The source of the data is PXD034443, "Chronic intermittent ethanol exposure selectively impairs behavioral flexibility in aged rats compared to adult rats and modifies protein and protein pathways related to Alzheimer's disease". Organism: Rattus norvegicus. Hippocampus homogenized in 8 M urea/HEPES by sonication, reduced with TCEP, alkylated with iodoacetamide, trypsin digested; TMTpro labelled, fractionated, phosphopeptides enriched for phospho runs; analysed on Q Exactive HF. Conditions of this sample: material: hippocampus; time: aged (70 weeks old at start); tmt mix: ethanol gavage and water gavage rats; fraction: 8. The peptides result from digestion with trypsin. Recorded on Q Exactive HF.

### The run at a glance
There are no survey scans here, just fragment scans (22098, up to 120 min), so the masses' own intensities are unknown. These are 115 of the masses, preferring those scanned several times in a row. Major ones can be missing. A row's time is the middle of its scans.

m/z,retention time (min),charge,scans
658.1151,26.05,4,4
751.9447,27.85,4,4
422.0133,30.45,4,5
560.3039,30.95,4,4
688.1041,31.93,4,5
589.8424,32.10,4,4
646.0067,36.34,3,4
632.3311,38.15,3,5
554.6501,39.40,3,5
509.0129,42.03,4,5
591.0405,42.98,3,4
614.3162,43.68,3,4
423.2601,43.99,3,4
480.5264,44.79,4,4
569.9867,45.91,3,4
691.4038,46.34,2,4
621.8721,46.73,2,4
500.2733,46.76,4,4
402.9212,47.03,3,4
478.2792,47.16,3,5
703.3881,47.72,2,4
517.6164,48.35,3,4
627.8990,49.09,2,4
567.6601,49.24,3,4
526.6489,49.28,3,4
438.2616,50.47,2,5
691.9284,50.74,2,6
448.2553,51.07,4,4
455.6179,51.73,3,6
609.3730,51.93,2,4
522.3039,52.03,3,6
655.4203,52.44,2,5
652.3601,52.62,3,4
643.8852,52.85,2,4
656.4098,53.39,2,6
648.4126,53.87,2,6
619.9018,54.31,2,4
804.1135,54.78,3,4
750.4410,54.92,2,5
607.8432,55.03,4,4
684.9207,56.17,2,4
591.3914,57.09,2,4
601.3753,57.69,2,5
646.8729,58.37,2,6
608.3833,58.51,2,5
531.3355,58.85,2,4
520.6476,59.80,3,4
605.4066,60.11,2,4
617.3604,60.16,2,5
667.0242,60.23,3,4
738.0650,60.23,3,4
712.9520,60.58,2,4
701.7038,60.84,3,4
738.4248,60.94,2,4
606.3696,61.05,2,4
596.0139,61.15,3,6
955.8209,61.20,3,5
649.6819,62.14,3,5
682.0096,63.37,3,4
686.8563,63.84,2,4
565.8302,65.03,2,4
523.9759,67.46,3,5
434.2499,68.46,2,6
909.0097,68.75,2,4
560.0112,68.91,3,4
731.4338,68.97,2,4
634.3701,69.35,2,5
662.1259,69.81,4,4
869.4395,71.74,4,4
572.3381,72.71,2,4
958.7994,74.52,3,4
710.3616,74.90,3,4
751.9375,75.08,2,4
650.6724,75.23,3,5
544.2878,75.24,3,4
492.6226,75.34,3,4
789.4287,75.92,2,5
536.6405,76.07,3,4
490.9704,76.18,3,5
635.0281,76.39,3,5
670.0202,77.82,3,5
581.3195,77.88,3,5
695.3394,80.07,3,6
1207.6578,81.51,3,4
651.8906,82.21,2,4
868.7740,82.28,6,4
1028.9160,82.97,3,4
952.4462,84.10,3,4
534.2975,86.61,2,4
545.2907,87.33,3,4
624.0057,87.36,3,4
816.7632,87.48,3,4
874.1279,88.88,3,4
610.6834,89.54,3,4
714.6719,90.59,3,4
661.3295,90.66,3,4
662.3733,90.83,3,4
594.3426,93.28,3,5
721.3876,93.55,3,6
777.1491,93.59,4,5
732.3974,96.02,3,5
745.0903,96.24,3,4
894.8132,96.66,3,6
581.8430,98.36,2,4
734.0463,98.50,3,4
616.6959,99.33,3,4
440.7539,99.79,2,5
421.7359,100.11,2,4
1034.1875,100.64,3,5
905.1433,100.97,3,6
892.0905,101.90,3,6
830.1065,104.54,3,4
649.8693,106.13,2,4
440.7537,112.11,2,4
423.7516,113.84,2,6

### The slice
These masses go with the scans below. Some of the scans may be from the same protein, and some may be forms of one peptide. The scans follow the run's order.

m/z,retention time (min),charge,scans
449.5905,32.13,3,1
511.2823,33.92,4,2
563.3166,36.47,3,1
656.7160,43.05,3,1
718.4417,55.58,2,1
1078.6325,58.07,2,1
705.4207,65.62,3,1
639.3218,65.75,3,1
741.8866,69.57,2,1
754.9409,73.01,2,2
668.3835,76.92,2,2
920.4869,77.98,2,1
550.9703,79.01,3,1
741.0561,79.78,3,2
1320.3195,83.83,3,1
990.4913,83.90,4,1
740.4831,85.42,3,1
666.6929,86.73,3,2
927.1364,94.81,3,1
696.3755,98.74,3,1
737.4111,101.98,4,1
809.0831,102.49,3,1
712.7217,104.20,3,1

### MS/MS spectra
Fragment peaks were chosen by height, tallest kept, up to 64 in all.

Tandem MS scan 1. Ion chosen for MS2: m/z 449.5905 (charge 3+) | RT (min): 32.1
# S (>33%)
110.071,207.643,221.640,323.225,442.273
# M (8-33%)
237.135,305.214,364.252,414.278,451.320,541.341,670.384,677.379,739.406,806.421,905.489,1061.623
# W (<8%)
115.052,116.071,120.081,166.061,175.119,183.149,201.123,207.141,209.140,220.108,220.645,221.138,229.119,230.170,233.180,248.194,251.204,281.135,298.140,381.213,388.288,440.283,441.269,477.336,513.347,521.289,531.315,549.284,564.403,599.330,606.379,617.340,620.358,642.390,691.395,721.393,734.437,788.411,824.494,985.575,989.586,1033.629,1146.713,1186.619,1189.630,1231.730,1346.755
Top candidate: unknown

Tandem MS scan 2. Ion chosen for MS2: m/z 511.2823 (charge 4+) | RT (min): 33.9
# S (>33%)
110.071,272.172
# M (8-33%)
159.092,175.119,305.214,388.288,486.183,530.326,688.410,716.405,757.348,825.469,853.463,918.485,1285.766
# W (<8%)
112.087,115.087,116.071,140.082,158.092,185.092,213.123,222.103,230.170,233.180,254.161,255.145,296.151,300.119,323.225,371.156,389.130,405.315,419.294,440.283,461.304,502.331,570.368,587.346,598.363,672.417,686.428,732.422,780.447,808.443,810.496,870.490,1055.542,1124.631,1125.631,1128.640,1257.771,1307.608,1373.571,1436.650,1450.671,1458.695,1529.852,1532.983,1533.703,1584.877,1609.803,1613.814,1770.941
Top candidate: [TMTpro]-PQWHK[TMTpro]PSDADPR
Estimated confidence: 0.99
Alternatives: none in contention
Interpreted peaks:
* 110.071 = Imm-H
* 112.087 = Imm-R-NH3
* 158.092 = y1-NH3
* 159.092 = Imm-W
* 175.119 = y1
* 185.092 = internal-PS
* 254.161 = y2-H2O
* 255.145 = y2-NH3
* 272.172 = y2
* 300.119 = internal-PSD
* 305.214 = cleaved tag
* 371.156 = internal-PSDA
* 389.130 = internal-SDAD
* 486.183 = internal-PSDAD
* 502.331 = a2
* 530.326 = b2
* 570.368 = internal-HK[TMTpro]
* 688.410 = a3
* 716.405 = b3
* 732.422 = internal-K[TMTpro]PSD
* 757.348 = y7
* 825.469 = a4
* 853.463 = b4
* 1257.771 = a5
* 1285.766 = b5
* 1584.877 = b8
* 1770.941 = b10

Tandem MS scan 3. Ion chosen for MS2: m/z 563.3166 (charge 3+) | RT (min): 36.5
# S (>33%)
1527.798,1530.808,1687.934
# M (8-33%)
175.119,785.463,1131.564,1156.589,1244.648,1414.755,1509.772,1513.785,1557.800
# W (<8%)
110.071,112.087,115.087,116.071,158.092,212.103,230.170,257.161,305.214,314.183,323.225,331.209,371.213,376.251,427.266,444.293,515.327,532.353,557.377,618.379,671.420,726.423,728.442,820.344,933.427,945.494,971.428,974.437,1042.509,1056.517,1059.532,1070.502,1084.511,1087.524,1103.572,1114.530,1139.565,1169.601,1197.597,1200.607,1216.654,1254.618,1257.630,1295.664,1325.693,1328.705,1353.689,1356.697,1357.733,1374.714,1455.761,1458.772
Top candidate: [TMTpro]-ARPNC[Carbamidomethyl]GGNLLGVR
Estimated confidence: 0.99
Alternatives: none in contention
Interpreted peaks:
* 112.087 = Imm-R-NH3
* 158.092 = y1-NH3
* 175.119 = y1
* 257.161 = y2-NH3
* 305.214 = cleaved tag
* 314.183 = y3-NH3
* 331.209 = y3
* 376.251 = b1
* 427.266 = y4-NH3
* 444.293 = y4
* 515.327 = b2-NH3
* 532.353 = b2
* 557.377 = y5
* 671.420 = y6
* 726.423 = b4-NH3
* 728.442 = y7
* 785.463 = y8
* 945.494 = y9
* 1042.509 = y10-NH3
* 1059.532 = y10
* 1103.572 = a8
* 1114.530 = b8-NH3
* 1131.564 = b8
* 1139.565 = y11-NH3
* 1156.589 = y11
* 1216.654 = a9
* 1244.648 = b9
* 1295.664 = y12-NH3
* 1357.733 = b10
* 1414.755 = b11
* 1687.934 = parent

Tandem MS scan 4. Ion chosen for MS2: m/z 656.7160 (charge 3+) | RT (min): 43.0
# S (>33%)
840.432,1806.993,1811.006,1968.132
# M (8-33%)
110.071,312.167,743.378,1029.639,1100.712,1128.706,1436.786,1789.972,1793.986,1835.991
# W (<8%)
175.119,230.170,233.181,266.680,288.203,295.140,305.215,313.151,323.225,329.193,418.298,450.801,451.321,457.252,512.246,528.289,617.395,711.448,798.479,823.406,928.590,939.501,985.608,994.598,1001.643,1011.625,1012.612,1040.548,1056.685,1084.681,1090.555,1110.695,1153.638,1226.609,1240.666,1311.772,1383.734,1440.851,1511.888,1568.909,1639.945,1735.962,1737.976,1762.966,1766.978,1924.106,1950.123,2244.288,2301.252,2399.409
Top candidate: [TMTpro]-ARPVSLTVPSQAGAPGR
Estimated confidence: 0.99
Alternatives: none in contention
Interpreted peaks:
* 175.119 = y1
* 266.680 = b2 2+
* 295.140 = internal-PSQ-H2O
* 305.215 = cleaved tag
* 312.167 = y3-NH3
* 313.151 = internal-PSQ
* 329.193 = y3
* 457.252 = y5
* 512.246 = internal-PSQAGA
* 528.289 = y6
* 711.448 = b4-NH3
* 743.378 = y8
* 798.479 = b5-NH3
* 823.406 = y9-NH3
* 840.432 = y9
* 928.590 = b6
* 939.501 = y10
* 1001.643 = a7
* 1011.625 = b7-H2O
* 1012.612 = b7-NH3
* 1029.639 = b7
* 1040.548 = y11
* 1100.712 = a8
* 1110.695 = b8-H2O
* 1128.706 = b8
* 1153.638 = y12
* 1240.666 = y13
* 1436.786 = y15
* 1440.851 = b11
* 1511.888 = b12
* 1568.909 = b13
* 1639.945 = b14
* 1968.132 = parent

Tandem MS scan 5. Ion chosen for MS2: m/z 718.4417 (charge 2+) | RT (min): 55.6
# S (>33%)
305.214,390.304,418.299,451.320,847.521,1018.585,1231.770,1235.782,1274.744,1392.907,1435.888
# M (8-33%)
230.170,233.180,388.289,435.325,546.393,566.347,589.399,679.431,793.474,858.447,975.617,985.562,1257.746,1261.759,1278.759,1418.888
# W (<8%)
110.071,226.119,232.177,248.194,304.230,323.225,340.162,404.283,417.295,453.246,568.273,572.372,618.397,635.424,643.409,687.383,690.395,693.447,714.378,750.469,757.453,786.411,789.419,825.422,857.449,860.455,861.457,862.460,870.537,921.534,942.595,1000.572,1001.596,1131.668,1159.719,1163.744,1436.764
Top candidate: [TMTpro]-LPQNLDK[TMTpro]
Estimated confidence: 0.99
Alternatives: none in contention
Interpreted peaks:
* 305.214 = cleaved tag
* 340.162 = internal-PQN
* 390.304 = a1
* 418.299 = b1
* 451.320 = y1
* 453.246 = internal-PQNL
* 566.347 = y2
* 568.273 = internal-PQNLD
* 643.409 = b3
* 679.431 = y3
* 757.453 = b4
* 793.474 = y4
* 870.537 = b5
* 921.534 = y5
* 985.562 = b6
* 1000.572 = y6-H2O
* 1018.585 = y6

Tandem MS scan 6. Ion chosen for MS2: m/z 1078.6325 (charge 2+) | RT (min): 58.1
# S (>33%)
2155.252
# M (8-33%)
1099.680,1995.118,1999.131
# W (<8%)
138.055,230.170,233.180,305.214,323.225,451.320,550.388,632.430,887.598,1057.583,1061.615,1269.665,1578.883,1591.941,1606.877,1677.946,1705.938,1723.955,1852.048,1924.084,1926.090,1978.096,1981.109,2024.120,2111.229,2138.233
Top candidate: [TMTpro]-TLIVRPDNTYEVK[TMTpro]
Estimated confidence: 0.90
Alternatives: none in contention
Interpreted peaks:
* 305.214 = cleaved tag
* 451.320 = y1
* 550.388 = y2
* 632.430 = b3
* 887.598 = b5
* 1057.583 = y6
* 1099.680 = b7
* 1269.665 = y8
* 1578.883 = a11
* 1606.877 = b11
* 1677.946 = a12
* 1705.938 = b12

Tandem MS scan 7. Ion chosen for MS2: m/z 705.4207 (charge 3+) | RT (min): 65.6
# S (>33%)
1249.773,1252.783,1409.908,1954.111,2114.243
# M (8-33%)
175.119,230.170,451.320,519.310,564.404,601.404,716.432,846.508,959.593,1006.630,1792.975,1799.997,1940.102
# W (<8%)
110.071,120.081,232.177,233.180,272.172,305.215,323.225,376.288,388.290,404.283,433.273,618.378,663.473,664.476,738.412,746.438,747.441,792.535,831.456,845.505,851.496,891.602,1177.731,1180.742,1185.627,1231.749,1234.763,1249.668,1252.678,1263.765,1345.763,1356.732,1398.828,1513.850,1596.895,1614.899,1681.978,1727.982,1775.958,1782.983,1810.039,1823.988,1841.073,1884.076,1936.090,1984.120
Top candidate: [TMTpro]-QGTFIK[TMTpro]DDTLLVR
Estimated confidence: 0.90
Alternatives: none in contention
Interpreted peaks:
* 120.081 = Imm-F
* 175.119 = y1
* 305.215 = cleaved tag
* 433.273 = b1
* 601.404 = y5
* 716.432 = y6
* 738.412 = b4
* 831.456 = y7
* 851.496 = b5
* 1263.765 = y8
* 1398.828 = b7
* 1513.850 = b8
* 1596.895 = b9-H2O
* 1614.899 = b9
* 1681.978 = y12
* 1727.982 = b10
* 1841.073 = b11
* 2114.243 = parent

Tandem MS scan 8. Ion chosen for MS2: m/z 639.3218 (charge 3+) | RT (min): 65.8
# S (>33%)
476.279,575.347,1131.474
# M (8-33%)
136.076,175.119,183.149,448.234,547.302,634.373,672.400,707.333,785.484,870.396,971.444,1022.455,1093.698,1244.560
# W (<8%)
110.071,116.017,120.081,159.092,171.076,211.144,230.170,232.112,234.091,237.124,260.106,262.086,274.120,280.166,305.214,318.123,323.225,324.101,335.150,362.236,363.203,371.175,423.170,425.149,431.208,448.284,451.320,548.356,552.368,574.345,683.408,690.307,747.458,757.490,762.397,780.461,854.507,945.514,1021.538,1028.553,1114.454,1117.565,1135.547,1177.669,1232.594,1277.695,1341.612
Top candidate: [TMTpro]-GNVPLC[Carbamidomethyl]TYC[Carbamidomethyl]VIC[Carbamidomethyl]R
Estimated confidence: 0.99
Alternatives: none in contention
Interpreted peaks:
* 136.076 = Imm-Y
* 175.119 = y1
* 183.149 = internal-PL-CO
* 211.144 = internal-PL
* 232.112 = internal-C[Carbamidomethyl]V-CO
* 234.091 = internal-C[Carbamidomethyl]T-CO
* 260.106 = internal-C[Carbamidomethyl]V
* 262.086 = internal-C[Carbamidomethyl]T
* 274.120 = internal-LC[Carbamidomethyl]
* 305.214 = cleaved tag
* 318.123 = y2-NH3
* 324.101 = internal-YC[Carbamidomethyl]
* 335.150 = y2
* 362.236 = b1
* 371.175 = internal-PLC[Carbamidomethyl]
* 423.170 = internal-YC[Carbamidomethyl]V
* 425.149 = internal-C[Carbamidomethyl]TY
* 431.208 = y3-NH3
* 448.234 = y3
* 448.284 = a2
* 476.279 = b2
* 547.302 = y4
* 575.347 = b3
* 672.400 = b4
* 690.307 = y5-NH3
* 707.333 = y5
* 757.490 = a5
* 785.484 = b5
* 870.396 = y6
* 945.514 = b6
* 971.444 = y7
* 1028.553 = b7-H2O
* 1114.454 = y8-NH3
* 1131.474 = y8
* 1244.560 = y9
* 1341.612 = y10

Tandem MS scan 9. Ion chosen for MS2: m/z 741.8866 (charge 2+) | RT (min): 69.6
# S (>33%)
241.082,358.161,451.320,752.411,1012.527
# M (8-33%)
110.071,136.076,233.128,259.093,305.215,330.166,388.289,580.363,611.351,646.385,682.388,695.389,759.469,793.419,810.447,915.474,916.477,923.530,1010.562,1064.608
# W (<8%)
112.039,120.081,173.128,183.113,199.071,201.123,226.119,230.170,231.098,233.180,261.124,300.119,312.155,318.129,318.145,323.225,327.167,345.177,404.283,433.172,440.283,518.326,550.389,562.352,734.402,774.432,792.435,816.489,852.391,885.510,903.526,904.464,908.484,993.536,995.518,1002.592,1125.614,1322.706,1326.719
Top candidate: [Acetyl]-SEVLPYGDEK[TMTpro]
Estimated confidence: 0.99
Alternatives: none in contention
Interpreted peaks:
* 136.076 = Imm-Y
* 231.098 = a2
* 233.128 = internal-PY-CO
* 241.082 = b2-H2O
* 259.093 = b2
* 261.124 = internal-PY
* 305.215 = cleaved tag
* 318.145 = internal-PYG
* 330.166 = a3
* 358.161 = b3
* 433.172 = internal-PYGD
* 451.320 = y1
* 562.352 = y2-H2O
* 580.363 = y2
* 695.389 = y3
* 734.402 = y4-H2O
* 752.411 = y4
* 915.474 = y5
* 916.477 = y5 iso1
* 1012.527 = y6
* 1125.614 = y7

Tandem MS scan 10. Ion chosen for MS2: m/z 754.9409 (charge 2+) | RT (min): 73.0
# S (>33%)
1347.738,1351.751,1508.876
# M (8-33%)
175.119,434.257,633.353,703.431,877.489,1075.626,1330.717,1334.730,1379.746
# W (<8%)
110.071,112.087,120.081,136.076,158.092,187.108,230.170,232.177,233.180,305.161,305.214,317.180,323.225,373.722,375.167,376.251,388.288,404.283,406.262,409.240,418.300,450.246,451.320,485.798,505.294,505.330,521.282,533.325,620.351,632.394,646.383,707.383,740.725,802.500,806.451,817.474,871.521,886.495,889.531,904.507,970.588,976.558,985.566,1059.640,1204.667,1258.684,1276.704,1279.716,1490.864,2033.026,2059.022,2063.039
Top candidate: [TMTpro]-EVVAVSVAGAFR
Estimated confidence: 0.99
Alternatives: none in contention
Interpreted peaks:
* 112.087 = Imm-R-NH3
* 120.081 = Imm-F
* 158.092 = y1-NH3
* 175.119 = y1
* 305.161 = y2-NH3
* 305.214 = cleaved tag
* 406.262 = a1
* 434.257 = b1
* 450.246 = y4
* 505.330 = a2
* 521.282 = y5
* 533.325 = b2
* 620.351 = y6
* 632.394 = b3
* 703.431 = b4
* 707.383 = y7
* 802.500 = b5
* 806.451 = y8
* 871.521 = b6-H2O
* 877.489 = y9
* 889.531 = b6
* 970.588 = b7-H2O
* 976.558 = y10
* 1059.640 = b8
* 1075.626 = y11
* 1508.876 = parent

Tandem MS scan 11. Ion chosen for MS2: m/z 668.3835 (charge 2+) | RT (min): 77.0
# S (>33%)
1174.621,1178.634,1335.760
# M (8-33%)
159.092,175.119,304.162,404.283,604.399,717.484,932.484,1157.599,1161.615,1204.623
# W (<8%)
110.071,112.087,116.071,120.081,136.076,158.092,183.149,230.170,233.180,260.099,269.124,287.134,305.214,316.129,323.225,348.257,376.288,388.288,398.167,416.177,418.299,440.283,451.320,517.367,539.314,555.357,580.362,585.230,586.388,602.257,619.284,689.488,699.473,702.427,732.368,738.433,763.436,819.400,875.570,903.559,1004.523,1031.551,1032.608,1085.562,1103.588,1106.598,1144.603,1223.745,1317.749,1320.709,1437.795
Top candidate: [TMTpro]-VLSIWEER
Estimated confidence: 0.99
Alternatives: none in contention
Interpreted peaks:
* 112.087 = Imm-R-NH3
* 158.092 = y1-NH3
* 159.092 = Imm-W
* 175.119 = y1
* 287.134 = y2-NH3
* 304.162 = y2
* 305.214 = cleaved tag
* 376.288 = a1
* 404.283 = b1
* 416.177 = y3-NH3
* 517.367 = b2
* 586.388 = b3-H2O
* 602.257 = y4-NH3
* 604.399 = b3
* 619.284 = y4
* 689.488 = a4
* 699.473 = b4-H2O
* 717.484 = b4
* 732.368 = y5
* 819.400 = y6
* 875.570 = a5
* 903.559 = b5
* 932.484 = y7
* 1032.608 = b6
* 1335.760 = parent

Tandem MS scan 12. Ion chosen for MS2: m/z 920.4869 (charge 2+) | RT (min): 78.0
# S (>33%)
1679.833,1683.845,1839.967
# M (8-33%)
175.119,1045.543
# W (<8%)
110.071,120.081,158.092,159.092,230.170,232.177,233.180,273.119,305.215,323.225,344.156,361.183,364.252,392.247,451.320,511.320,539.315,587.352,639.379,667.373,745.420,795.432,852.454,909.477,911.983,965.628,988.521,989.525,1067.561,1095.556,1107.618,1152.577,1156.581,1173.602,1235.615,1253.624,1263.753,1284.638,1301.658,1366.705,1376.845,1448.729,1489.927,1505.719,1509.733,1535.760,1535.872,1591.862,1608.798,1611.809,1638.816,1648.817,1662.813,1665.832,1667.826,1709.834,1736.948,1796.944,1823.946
Top candidate: [TMTpro]-SFQQGGWGTLLADR
Estimated confidence: 0.99
Alternatives: none in contention
Interpreted peaks:
* 120.081 = Imm-F
* 158.092 = y1-NH3
* 159.092 = Imm-W
* 175.119 = y1
* 273.119 = y2-NH3
* 305.215 = cleaved tag
* 344.156 = y3-NH3
* 361.183 = y3
* 364.252 = a1
* 392.247 = b1
* 511.320 = a2
* 539.315 = b2
* 587.352 = y5
* 639.379 = a3
* 667.373 = b3
* 745.420 = y7
* 795.432 = b4
* 852.454 = b5
* 909.477 = b6
* 911.983 = parent-NH3 2+
* 988.521 = y9
* 1045.543 = y10
* 1067.561 = a7
* 1095.556 = b7
* 1152.577 = b8
* 1156.581 = y11-NH3
* 1173.602 = y11
* 1235.615 = b9-H2O
* 1253.624 = b9
* 1284.638 = y12-NH3
* 1301.658 = y12
* 1366.705 = b10
* 1448.729 = y13
* 1648.817 = b13-NH3
* 1839.967 = parent

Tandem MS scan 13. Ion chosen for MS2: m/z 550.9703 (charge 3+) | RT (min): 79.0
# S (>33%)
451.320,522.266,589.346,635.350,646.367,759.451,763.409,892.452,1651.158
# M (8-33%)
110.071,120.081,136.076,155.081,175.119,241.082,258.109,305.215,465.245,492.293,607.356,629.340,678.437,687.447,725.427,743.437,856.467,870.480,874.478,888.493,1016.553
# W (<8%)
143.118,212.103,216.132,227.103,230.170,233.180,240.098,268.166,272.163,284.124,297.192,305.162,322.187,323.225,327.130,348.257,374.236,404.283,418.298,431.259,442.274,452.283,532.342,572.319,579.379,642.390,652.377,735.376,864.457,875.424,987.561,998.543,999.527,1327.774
Top candidate: [TMTpro]-C[Carbamidomethyl]GLQELGPGLFR
Estimated confidence: 0.99
Alternatives: none in contention
Interpreted peaks:
* 120.081 = Imm-F
* 155.081 = internal-GP
* 175.119 = y1
* 212.103 = internal-GPG
* 240.098 = internal-QE-H2O
* 258.109 = internal-QE
* 268.166 = internal-LGP
* 305.162 = y2-NH3
* 305.215 = cleaved tag
* 322.187 = y2
* 465.245 = b1
* 492.293 = y4
* 522.266 = b2
* 572.319 = y5-NH3
* 589.346 = y5
* 607.356 = a3
* 629.340 = y6-NH3
* 635.350 = b3
* 646.367 = y6
* 759.451 = y7
* 763.409 = b4
* 864.457 = a5
* 870.480 = y8-H2O
* 875.424 = b5-NH3
* 888.493 = y8
* 892.452 = b5
* 998.543 = y9-H2O
* 999.527 = y9-NH3
* 1016.553 = y9

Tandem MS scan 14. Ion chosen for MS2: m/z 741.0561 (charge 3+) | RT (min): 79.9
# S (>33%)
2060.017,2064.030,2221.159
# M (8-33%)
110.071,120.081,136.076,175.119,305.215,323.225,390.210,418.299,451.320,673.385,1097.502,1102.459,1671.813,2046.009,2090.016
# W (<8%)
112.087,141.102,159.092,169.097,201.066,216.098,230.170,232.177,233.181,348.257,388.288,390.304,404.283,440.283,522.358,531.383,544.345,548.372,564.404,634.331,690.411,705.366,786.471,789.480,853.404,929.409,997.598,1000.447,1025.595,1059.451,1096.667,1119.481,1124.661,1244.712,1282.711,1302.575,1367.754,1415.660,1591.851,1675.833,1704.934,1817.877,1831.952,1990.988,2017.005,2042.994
Top candidate: no peptide assigned

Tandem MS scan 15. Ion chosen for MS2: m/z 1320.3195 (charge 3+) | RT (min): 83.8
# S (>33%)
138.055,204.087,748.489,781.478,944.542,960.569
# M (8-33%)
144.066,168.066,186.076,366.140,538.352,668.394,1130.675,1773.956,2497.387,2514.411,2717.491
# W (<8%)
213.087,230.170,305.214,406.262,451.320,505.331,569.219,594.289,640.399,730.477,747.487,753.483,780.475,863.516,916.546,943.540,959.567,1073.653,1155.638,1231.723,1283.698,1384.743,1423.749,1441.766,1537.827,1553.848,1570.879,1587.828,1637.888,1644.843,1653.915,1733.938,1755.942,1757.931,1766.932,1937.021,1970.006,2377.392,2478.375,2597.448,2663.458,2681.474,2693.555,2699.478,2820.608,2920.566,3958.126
Top candidate: [TMTpro]-TVYLYPNQTGLPDPLSK[TMTpro] carrying about 1445 Da of N-glycan of unsettled composition
Estimated confidence: 0.90
Alternatives: none in contention
Interpreted peaks:
* 138.055 = oxonium HexNAc fragment
* 144.066 = oxonium HexNAc fragment
* 168.066 = oxonium HexNAc-2H2O
* 186.076 = oxonium HexNAc-H2O
* 204.087 = oxonium HexNAc
* 213.087 = internal-PD
* 305.214 = cleaved tag
* 366.140 = oxonium HexHexNAc
* 406.262 = b1
* 451.320 = y1
* 505.331 = b2
* 538.352 = y2
* 640.399 = a3
* 668.394 = b3
* 730.477 = y4-H2O
* 748.489 = y4
* 753.483 = a4
* 781.478 = b4
* 863.516 = y5
* 916.546 = a5
* 943.540 = y6-NH3
* 944.542 = b5
* 960.569 = y6
* 1073.653 = y7
* 1130.675 = y8
* 1155.638 = b7
* 1231.723 = y9
* 1283.698 = b8
* 1384.743 = b9
* 1423.749 = b10-H2O
* 1441.766 = b10
* 1537.827 = b11-NH3
* 1553.848 = y12-NH3
* 1570.879 = y12
* 1733.938 = y13
* 1766.932 = b13
* 2514.411 = Y0
* 2717.491 = Y1
* 2920.566 = Y2

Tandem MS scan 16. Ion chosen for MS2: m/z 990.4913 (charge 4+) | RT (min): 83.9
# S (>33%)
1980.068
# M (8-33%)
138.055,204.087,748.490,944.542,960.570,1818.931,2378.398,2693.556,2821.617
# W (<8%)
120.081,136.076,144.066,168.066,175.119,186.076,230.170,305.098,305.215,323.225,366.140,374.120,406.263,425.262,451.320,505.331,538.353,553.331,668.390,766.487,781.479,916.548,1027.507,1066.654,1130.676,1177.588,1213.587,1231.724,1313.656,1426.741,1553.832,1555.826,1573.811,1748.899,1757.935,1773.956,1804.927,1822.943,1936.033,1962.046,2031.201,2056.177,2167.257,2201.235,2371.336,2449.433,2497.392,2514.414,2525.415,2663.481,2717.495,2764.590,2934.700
Top candidate: [TMTpro]-TVYLYPNQTGLPDPLSK[TMTpro], glycosylated (about 1445 Da of glycan, composition uncertain)
Estimated confidence: 0.90
Alternatives: none in contention
Interpreted peaks:
* 136.076 = Imm-Y
* 138.055 = oxonium HexNAc fragment
* 144.066 = oxonium HexNAc fragment
* 168.066 = oxonium HexNAc-2H2O
* 186.076 = oxonium HexNAc-H2O
* 204.087 = oxonium HexNAc
* 305.215 = cleaved tag
* 366.140 = oxonium HexHexNAc
* 406.263 = b1
* 451.320 = y1
* 505.331 = b2
* 538.353 = y2
* 668.390 = b3
* 748.490 = y4
* 781.479 = b4
* 916.548 = a5
* 944.542 = b5
* 960.570 = y6
* 1130.676 = y8
* 1231.724 = y9
* 2514.414 = Y0
* 2717.495 = Y1

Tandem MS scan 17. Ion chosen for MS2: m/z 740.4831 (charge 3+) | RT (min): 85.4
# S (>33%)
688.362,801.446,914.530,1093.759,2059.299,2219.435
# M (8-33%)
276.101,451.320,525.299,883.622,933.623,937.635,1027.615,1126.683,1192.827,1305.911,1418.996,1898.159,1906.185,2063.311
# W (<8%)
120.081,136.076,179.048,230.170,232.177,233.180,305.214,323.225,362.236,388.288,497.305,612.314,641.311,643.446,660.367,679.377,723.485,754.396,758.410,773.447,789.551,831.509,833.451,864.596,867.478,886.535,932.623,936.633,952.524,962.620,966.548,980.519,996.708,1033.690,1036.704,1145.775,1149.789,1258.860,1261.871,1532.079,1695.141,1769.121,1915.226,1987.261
Top candidate: [TMTpro]-GYYIIIVPLK[TMTpro]K[TMTpro]
Estimated confidence: 0.99
Alternatives: none in contention
Interpreted peaks:
* 136.076 = Imm-Y
* 305.214 = cleaved tag
* 362.236 = b1
* 451.320 = y1
* 497.305 = a2
* 525.299 = b2
* 643.446 = internal-PLK[TMTpro]
* 660.367 = a3
* 688.362 = b3
* 773.447 = a4
* 801.446 = b4
* 883.622 = y2
* 886.535 = a5
* 914.530 = b5
* 996.708 = y3
* 1027.615 = b6
* 1093.759 = y4
* 1126.683 = b7
* 1192.827 = y5
* 1305.911 = y6
* 1418.996 = y7
* 1532.079 = y8
* 1695.141 = y9
* 1769.121 = b10
* 2219.435 = parent

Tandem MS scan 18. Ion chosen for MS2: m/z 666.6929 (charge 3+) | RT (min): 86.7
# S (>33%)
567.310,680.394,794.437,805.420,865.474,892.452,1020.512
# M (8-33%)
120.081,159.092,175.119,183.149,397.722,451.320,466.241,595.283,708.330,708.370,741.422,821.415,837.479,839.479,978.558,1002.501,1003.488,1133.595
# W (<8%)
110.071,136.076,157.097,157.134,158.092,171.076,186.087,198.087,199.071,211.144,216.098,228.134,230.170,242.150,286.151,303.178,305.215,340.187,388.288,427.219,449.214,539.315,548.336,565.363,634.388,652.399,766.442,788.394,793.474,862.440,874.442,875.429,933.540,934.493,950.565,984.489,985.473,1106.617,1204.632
Top candidate: [TMTpro]-DFLNALQSPIEYQR
Estimated confidence: 0.99
Alternatives: none in contention
Interpreted peaks:
* 120.081 = Imm-F
* 136.076 = Imm-Y
* 158.092 = y1-NH3
* 175.119 = y1
* 183.149 = internal-PI-CO
* 186.087 = internal-NA
* 198.087 = internal-QS-H2O
* 211.144 = internal-PI
* 216.098 = internal-QS
* 228.134 = internal-LN
* 242.150 = internal-LQ
* 286.151 = y2-NH3
* 303.178 = y2
* 305.215 = cleaved tag
* 340.187 = internal-PIE
* 427.219 = internal-SPIE
* 449.214 = y3-NH3
* 466.241 = y3
* 539.315 = a2
* 567.310 = b2
* 595.283 = y4
* 652.399 = a3
* 680.394 = b3
* 708.370 = y5
* 766.442 = a4
* 788.394 = y6-NH3
* 794.437 = b4
* 805.420 = y6
* 837.479 = a5
* 865.474 = b5
* 874.442 = y7-H2O
* 875.429 = y7-NH3
* 892.452 = y7
* 950.565 = a6
* 978.558 = b6
* 1002.501 = y8-H2O
* 1003.488 = y8-NH3
* 1020.512 = y8
* 1106.617 = b7
* 1133.595 = y9
* 1204.632 = y10

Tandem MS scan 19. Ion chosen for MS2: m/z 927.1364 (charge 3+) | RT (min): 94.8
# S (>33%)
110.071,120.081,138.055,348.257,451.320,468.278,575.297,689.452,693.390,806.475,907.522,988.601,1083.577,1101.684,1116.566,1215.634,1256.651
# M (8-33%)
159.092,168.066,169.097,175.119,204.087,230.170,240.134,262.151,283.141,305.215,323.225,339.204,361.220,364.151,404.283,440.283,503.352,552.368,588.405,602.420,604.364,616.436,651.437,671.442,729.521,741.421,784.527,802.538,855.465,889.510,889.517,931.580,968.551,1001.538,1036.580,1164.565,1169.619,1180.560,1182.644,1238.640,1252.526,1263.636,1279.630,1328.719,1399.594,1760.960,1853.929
Top candidate: [TMTpro]-YPQITFDSM[Oxidation]IVDNTTMQLVSR
Estimated confidence: 0.90
Alternatives: none in contention
Interpreted peaks:
* 120.081 = Imm-F
* 175.119 = y1
* 262.151 = y2
* 305.215 = cleaved tag
* 339.204 = internal-PQI
* 361.220 = y3
* 364.151 = internal-TFD
* 440.283 = a1
* 468.278 = b1
* 693.390 = b3
* 806.475 = b4
* 889.510 = b5-H2O
* 907.522 = b5
* 1036.580 = b6-H2O
* 1164.565 = y10
* 1169.619 = b7
* 1238.640 = b8-H2O
* 1256.651 = b8
* 1263.636 = y11

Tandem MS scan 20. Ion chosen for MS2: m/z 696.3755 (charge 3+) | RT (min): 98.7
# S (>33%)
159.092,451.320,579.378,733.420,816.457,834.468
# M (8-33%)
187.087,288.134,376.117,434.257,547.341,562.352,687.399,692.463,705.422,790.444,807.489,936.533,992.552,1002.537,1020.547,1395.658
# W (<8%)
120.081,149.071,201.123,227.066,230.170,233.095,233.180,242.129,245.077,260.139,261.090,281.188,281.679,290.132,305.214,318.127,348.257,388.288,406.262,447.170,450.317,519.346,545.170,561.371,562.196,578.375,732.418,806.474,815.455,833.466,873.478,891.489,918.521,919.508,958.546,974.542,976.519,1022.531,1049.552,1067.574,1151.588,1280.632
Top candidate: [TMTpro]-ELWTWMEDLQK[TMTpro]
Estimated confidence: 0.99
Alternatives: none in contention
Interpreted peaks:
* 159.092 = Imm-W
* 227.066 = internal-ED-H2O
* 233.095 = internal-ME-CO
* 245.077 = internal-ED
* 260.139 = internal-WT-CO
* 261.090 = internal-ME
* 281.679 = y2-NH3 2+
* 288.134 = internal-WT
* 290.132 = internal-WM-CO
* 305.214 = cleaved tag
* 318.127 = internal-WM
* 376.117 = internal-MED
* 406.262 = a1
* 434.257 = b1
* 447.170 = internal-WME
* 451.320 = y1
* 519.346 = a2
* 547.341 = b2
* 561.371 = y2-H2O
* 562.196 = internal-WMED
* 562.352 = y2-NH3
* 579.378 = y2
* 692.463 = y3
* 705.422 = a3
* 733.420 = b3
* 806.474 = a4
* 807.489 = y4
* 816.457 = b4-H2O
* 834.468 = b4
* 918.521 = y5-H2O
* 919.508 = y5-NH3
* 936.533 = y5
* 992.552 = a5
* 1002.537 = b5-H2O
* 1020.547 = b5
* 1067.574 = y6
* 1151.588 = b6
* 1280.632 = b7
* 1395.658 = b8

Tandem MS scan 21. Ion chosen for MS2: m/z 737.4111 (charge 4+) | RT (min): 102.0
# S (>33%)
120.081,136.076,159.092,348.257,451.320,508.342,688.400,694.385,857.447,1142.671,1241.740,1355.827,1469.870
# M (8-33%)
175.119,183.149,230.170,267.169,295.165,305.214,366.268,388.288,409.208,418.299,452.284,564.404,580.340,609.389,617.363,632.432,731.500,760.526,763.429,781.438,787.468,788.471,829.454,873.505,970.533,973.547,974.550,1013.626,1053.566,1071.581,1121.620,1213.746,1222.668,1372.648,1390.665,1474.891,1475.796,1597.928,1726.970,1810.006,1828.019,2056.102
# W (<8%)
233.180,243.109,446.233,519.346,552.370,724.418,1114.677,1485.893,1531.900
Top candidate: [TMTpro]-K[TMTpro]FEEVINQETFWVASEILR
Estimated confidence: 0.90
Alternatives: none in contention
Interpreted peaks:
* 120.081 = Imm-F
* 159.092 = Imm-W
* 175.119 = y1
* 305.214 = cleaved tag
* 617.363 = y5
* 688.400 = y6
* 787.468 = y7
* 973.547 = y8
* 1013.626 = b3
* 1071.581 = b12-H2O 2+
* 1114.677 = a4
* 1142.671 = b4
* 1213.746 = a5
* 1241.740 = b5

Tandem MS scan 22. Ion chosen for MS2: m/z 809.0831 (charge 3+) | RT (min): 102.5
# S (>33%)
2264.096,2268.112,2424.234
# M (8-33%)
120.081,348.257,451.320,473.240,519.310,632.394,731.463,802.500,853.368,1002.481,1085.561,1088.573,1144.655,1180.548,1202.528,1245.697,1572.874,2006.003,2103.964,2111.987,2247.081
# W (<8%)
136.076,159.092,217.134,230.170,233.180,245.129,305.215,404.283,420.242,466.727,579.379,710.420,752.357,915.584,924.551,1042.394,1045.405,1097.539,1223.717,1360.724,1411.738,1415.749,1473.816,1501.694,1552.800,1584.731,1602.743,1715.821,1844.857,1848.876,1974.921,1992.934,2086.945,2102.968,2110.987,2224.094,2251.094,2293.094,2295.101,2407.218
Top candidate: [TMTpro]-DC[Carbamidomethyl]GTDVLDLWTLMQK[TMTpro] + a sodium ion in place of a proton (+21.982 Da) (site open)
Estimated confidence: 0.90
Alternatives: none in contention
Interpreted peaks:
* 159.092 = Imm-W
* 305.215 = cleaved tag
* 420.242 = b1
* 451.320 = y1
* 579.379 = y2
* 710.420 = y3
* 853.368 = b5
* 924.551 = y5
* 1202.528 = b8
* 1223.717 = y7
* 1360.724 = y8
* 1473.816 = y9
* 1501.694 = b10
* 1572.874 = y10
* 1584.731 = b11-H2O
* 1602.743 = b11
* 1715.821 = b12
* 1974.921 = b14
* 2006.003 = y14

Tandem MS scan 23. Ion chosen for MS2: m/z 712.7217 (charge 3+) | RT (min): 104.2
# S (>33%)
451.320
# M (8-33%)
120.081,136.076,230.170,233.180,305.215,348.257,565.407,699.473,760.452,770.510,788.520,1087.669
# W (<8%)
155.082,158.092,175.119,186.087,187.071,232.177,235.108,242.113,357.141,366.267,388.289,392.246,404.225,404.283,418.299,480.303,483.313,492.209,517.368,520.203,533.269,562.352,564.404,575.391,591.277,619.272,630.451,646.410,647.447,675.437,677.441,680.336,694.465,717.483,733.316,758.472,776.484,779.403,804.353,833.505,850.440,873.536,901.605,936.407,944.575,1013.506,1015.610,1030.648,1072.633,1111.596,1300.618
Top candidate: [TMTpro]-VLLSAIEGIPGSDYVNAN
Estimated confidence: 0.99
Alternatives: none in contention
Interpreted peaks:
* 136.076 = Imm-Y
* 186.087 = y2-H2O
* 187.071 = y2-NH3
* 242.113 = internal-PGS
* 305.215 = cleaved tag
* 357.141 = internal-PGSD
* 404.283 = b1
* 492.209 = internal-DYVN
* 517.368 = b2
* 520.203 = internal-PGSDY
* 619.272 = internal-PGSDYV
* 630.451 = b3
* 699.473 = b4-H2O
* 717.483 = b4
* 770.510 = b5-H2O
* 788.520 = b5
* 901.605 = b6
* 936.407 = y9
* 1030.648 = b7
* 1087.669 = b8

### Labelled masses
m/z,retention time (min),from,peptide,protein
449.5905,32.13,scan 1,unknown,-
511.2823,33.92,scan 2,[TMTpro]-PQWHK[TMTpro]PSDADPR,Rapgef2
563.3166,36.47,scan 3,[TMTpro]-ARPNC[Carbamidomethyl]GGNLLGVR,Acan
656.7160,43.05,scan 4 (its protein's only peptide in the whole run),[TMTpro]-ARPVSLTVPSQAGAPGR,Cacna1c (rests on one peptide)
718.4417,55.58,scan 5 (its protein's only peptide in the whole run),[TMTpro]-LPQNLDK[TMTpro],Ptpn3 (rests on one peptide)
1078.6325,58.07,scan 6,[TMTpro]-TLIVRPDNTYEVK[TMTpro],Calr
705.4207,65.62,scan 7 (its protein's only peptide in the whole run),[TMTpro]-QGTFIK[TMTpro]DDTLLVR,Traf6 (rests on one peptide)
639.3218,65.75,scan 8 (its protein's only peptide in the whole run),[TMTpro]-GNVPLC[Carbamidomethyl]TYC[Carbamidomethyl]VIC[Carbamidomethyl]R,Dgke (rests on one peptide)
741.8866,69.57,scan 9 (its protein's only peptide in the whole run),[Acetyl]-SEVLPYGDEK[TMTpro],Camk2n1 (rests on one peptide)
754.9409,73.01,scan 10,[TMTpro]-EVVAVSVAGAFR,Atl1
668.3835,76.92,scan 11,[TMTpro]-VLSIWEER,Regulation of nuclear pre-mRNA domain-containing protein 1A (A6J2K6)
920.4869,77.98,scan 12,[TMTpro]-SFQQGGWGTLLADR,Iah1
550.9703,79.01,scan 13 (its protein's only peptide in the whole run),[TMTpro]-C[Carbamidomethyl]GLQELGPGLFR,Rtn4r (rests on one peptide)
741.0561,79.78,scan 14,unknown,-
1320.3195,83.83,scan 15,"[TMTpro]-TVYLYPNQTGLPDPLSK[TMTpro] with an N-glycan of about 1445 Da, composition not settled",Acan
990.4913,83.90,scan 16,"[TMTpro]-TVYLYPNQTGLPDPLSK[TMTpro], glycosylated (about 1445 Da of glycan, composition uncertain)",Acan
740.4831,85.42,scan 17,[TMTpro]-GYYIIIVPLK[TMTpro]K[TMTpro],Ptprd
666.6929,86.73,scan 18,[TMTpro]-DFLNALQSPIEYQR,Kalrn (or a close relative)
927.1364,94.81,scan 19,[TMTpro]-YPQITFDSM[Oxidation]IVDNTTMQLVSR,-
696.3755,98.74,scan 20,[TMTpro]-ELWTWMEDLQK[TMTpro],Kalrn
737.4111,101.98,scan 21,[TMTpro]-K[TMTpro]FEEVINQETFWVASEILR,Rapgef2
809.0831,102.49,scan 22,"[TMTpro]-DC[Carbamidomethyl]GTDVLDLWTLMQK[TMTpro], carrying a sodium ion in place of a proton (+21.982 Da) at an undetermined site",Iah1
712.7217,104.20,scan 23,[TMTpro]-VLLSAIEGIPGSDYVNAN,Ptprd

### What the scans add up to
- Scans 2 and 21: 2 peptides of Rap guanine nucleotide exchange factor 2 (Rapgef2, F1M386). These scans cover residues 759-777 and 1462-1473 of its 1496 residues.
- Scans 3, 15 and 16: 2 peptides of Aggrecan core protein (Acan, P07897). These scans cover residues 314-326 and 661-677 of its 2124 residues.
- Scans 12 and 22: 2 peptides of Isoamyl acetate-hydrolyzing esterase 1 homolog (Iah1, Q711G3). These scans cover residues 29-42 and 172-186 of its 249 residues.
- Scans 17 and 23: 2 peptides of protein-tyrosine-phosphatase (Ptprd, A0A8I6AEM0). These scans cover residues 1146-1156 and 1408-1425 of its 1923 residues.
- Scans 18 and 20: 2 peptides of Kalirin (Kalrn, P97924). These scans cover residues 634-644 and 2202-2215 of its 2959 residues. 1 of the peptides could also come from a close relative.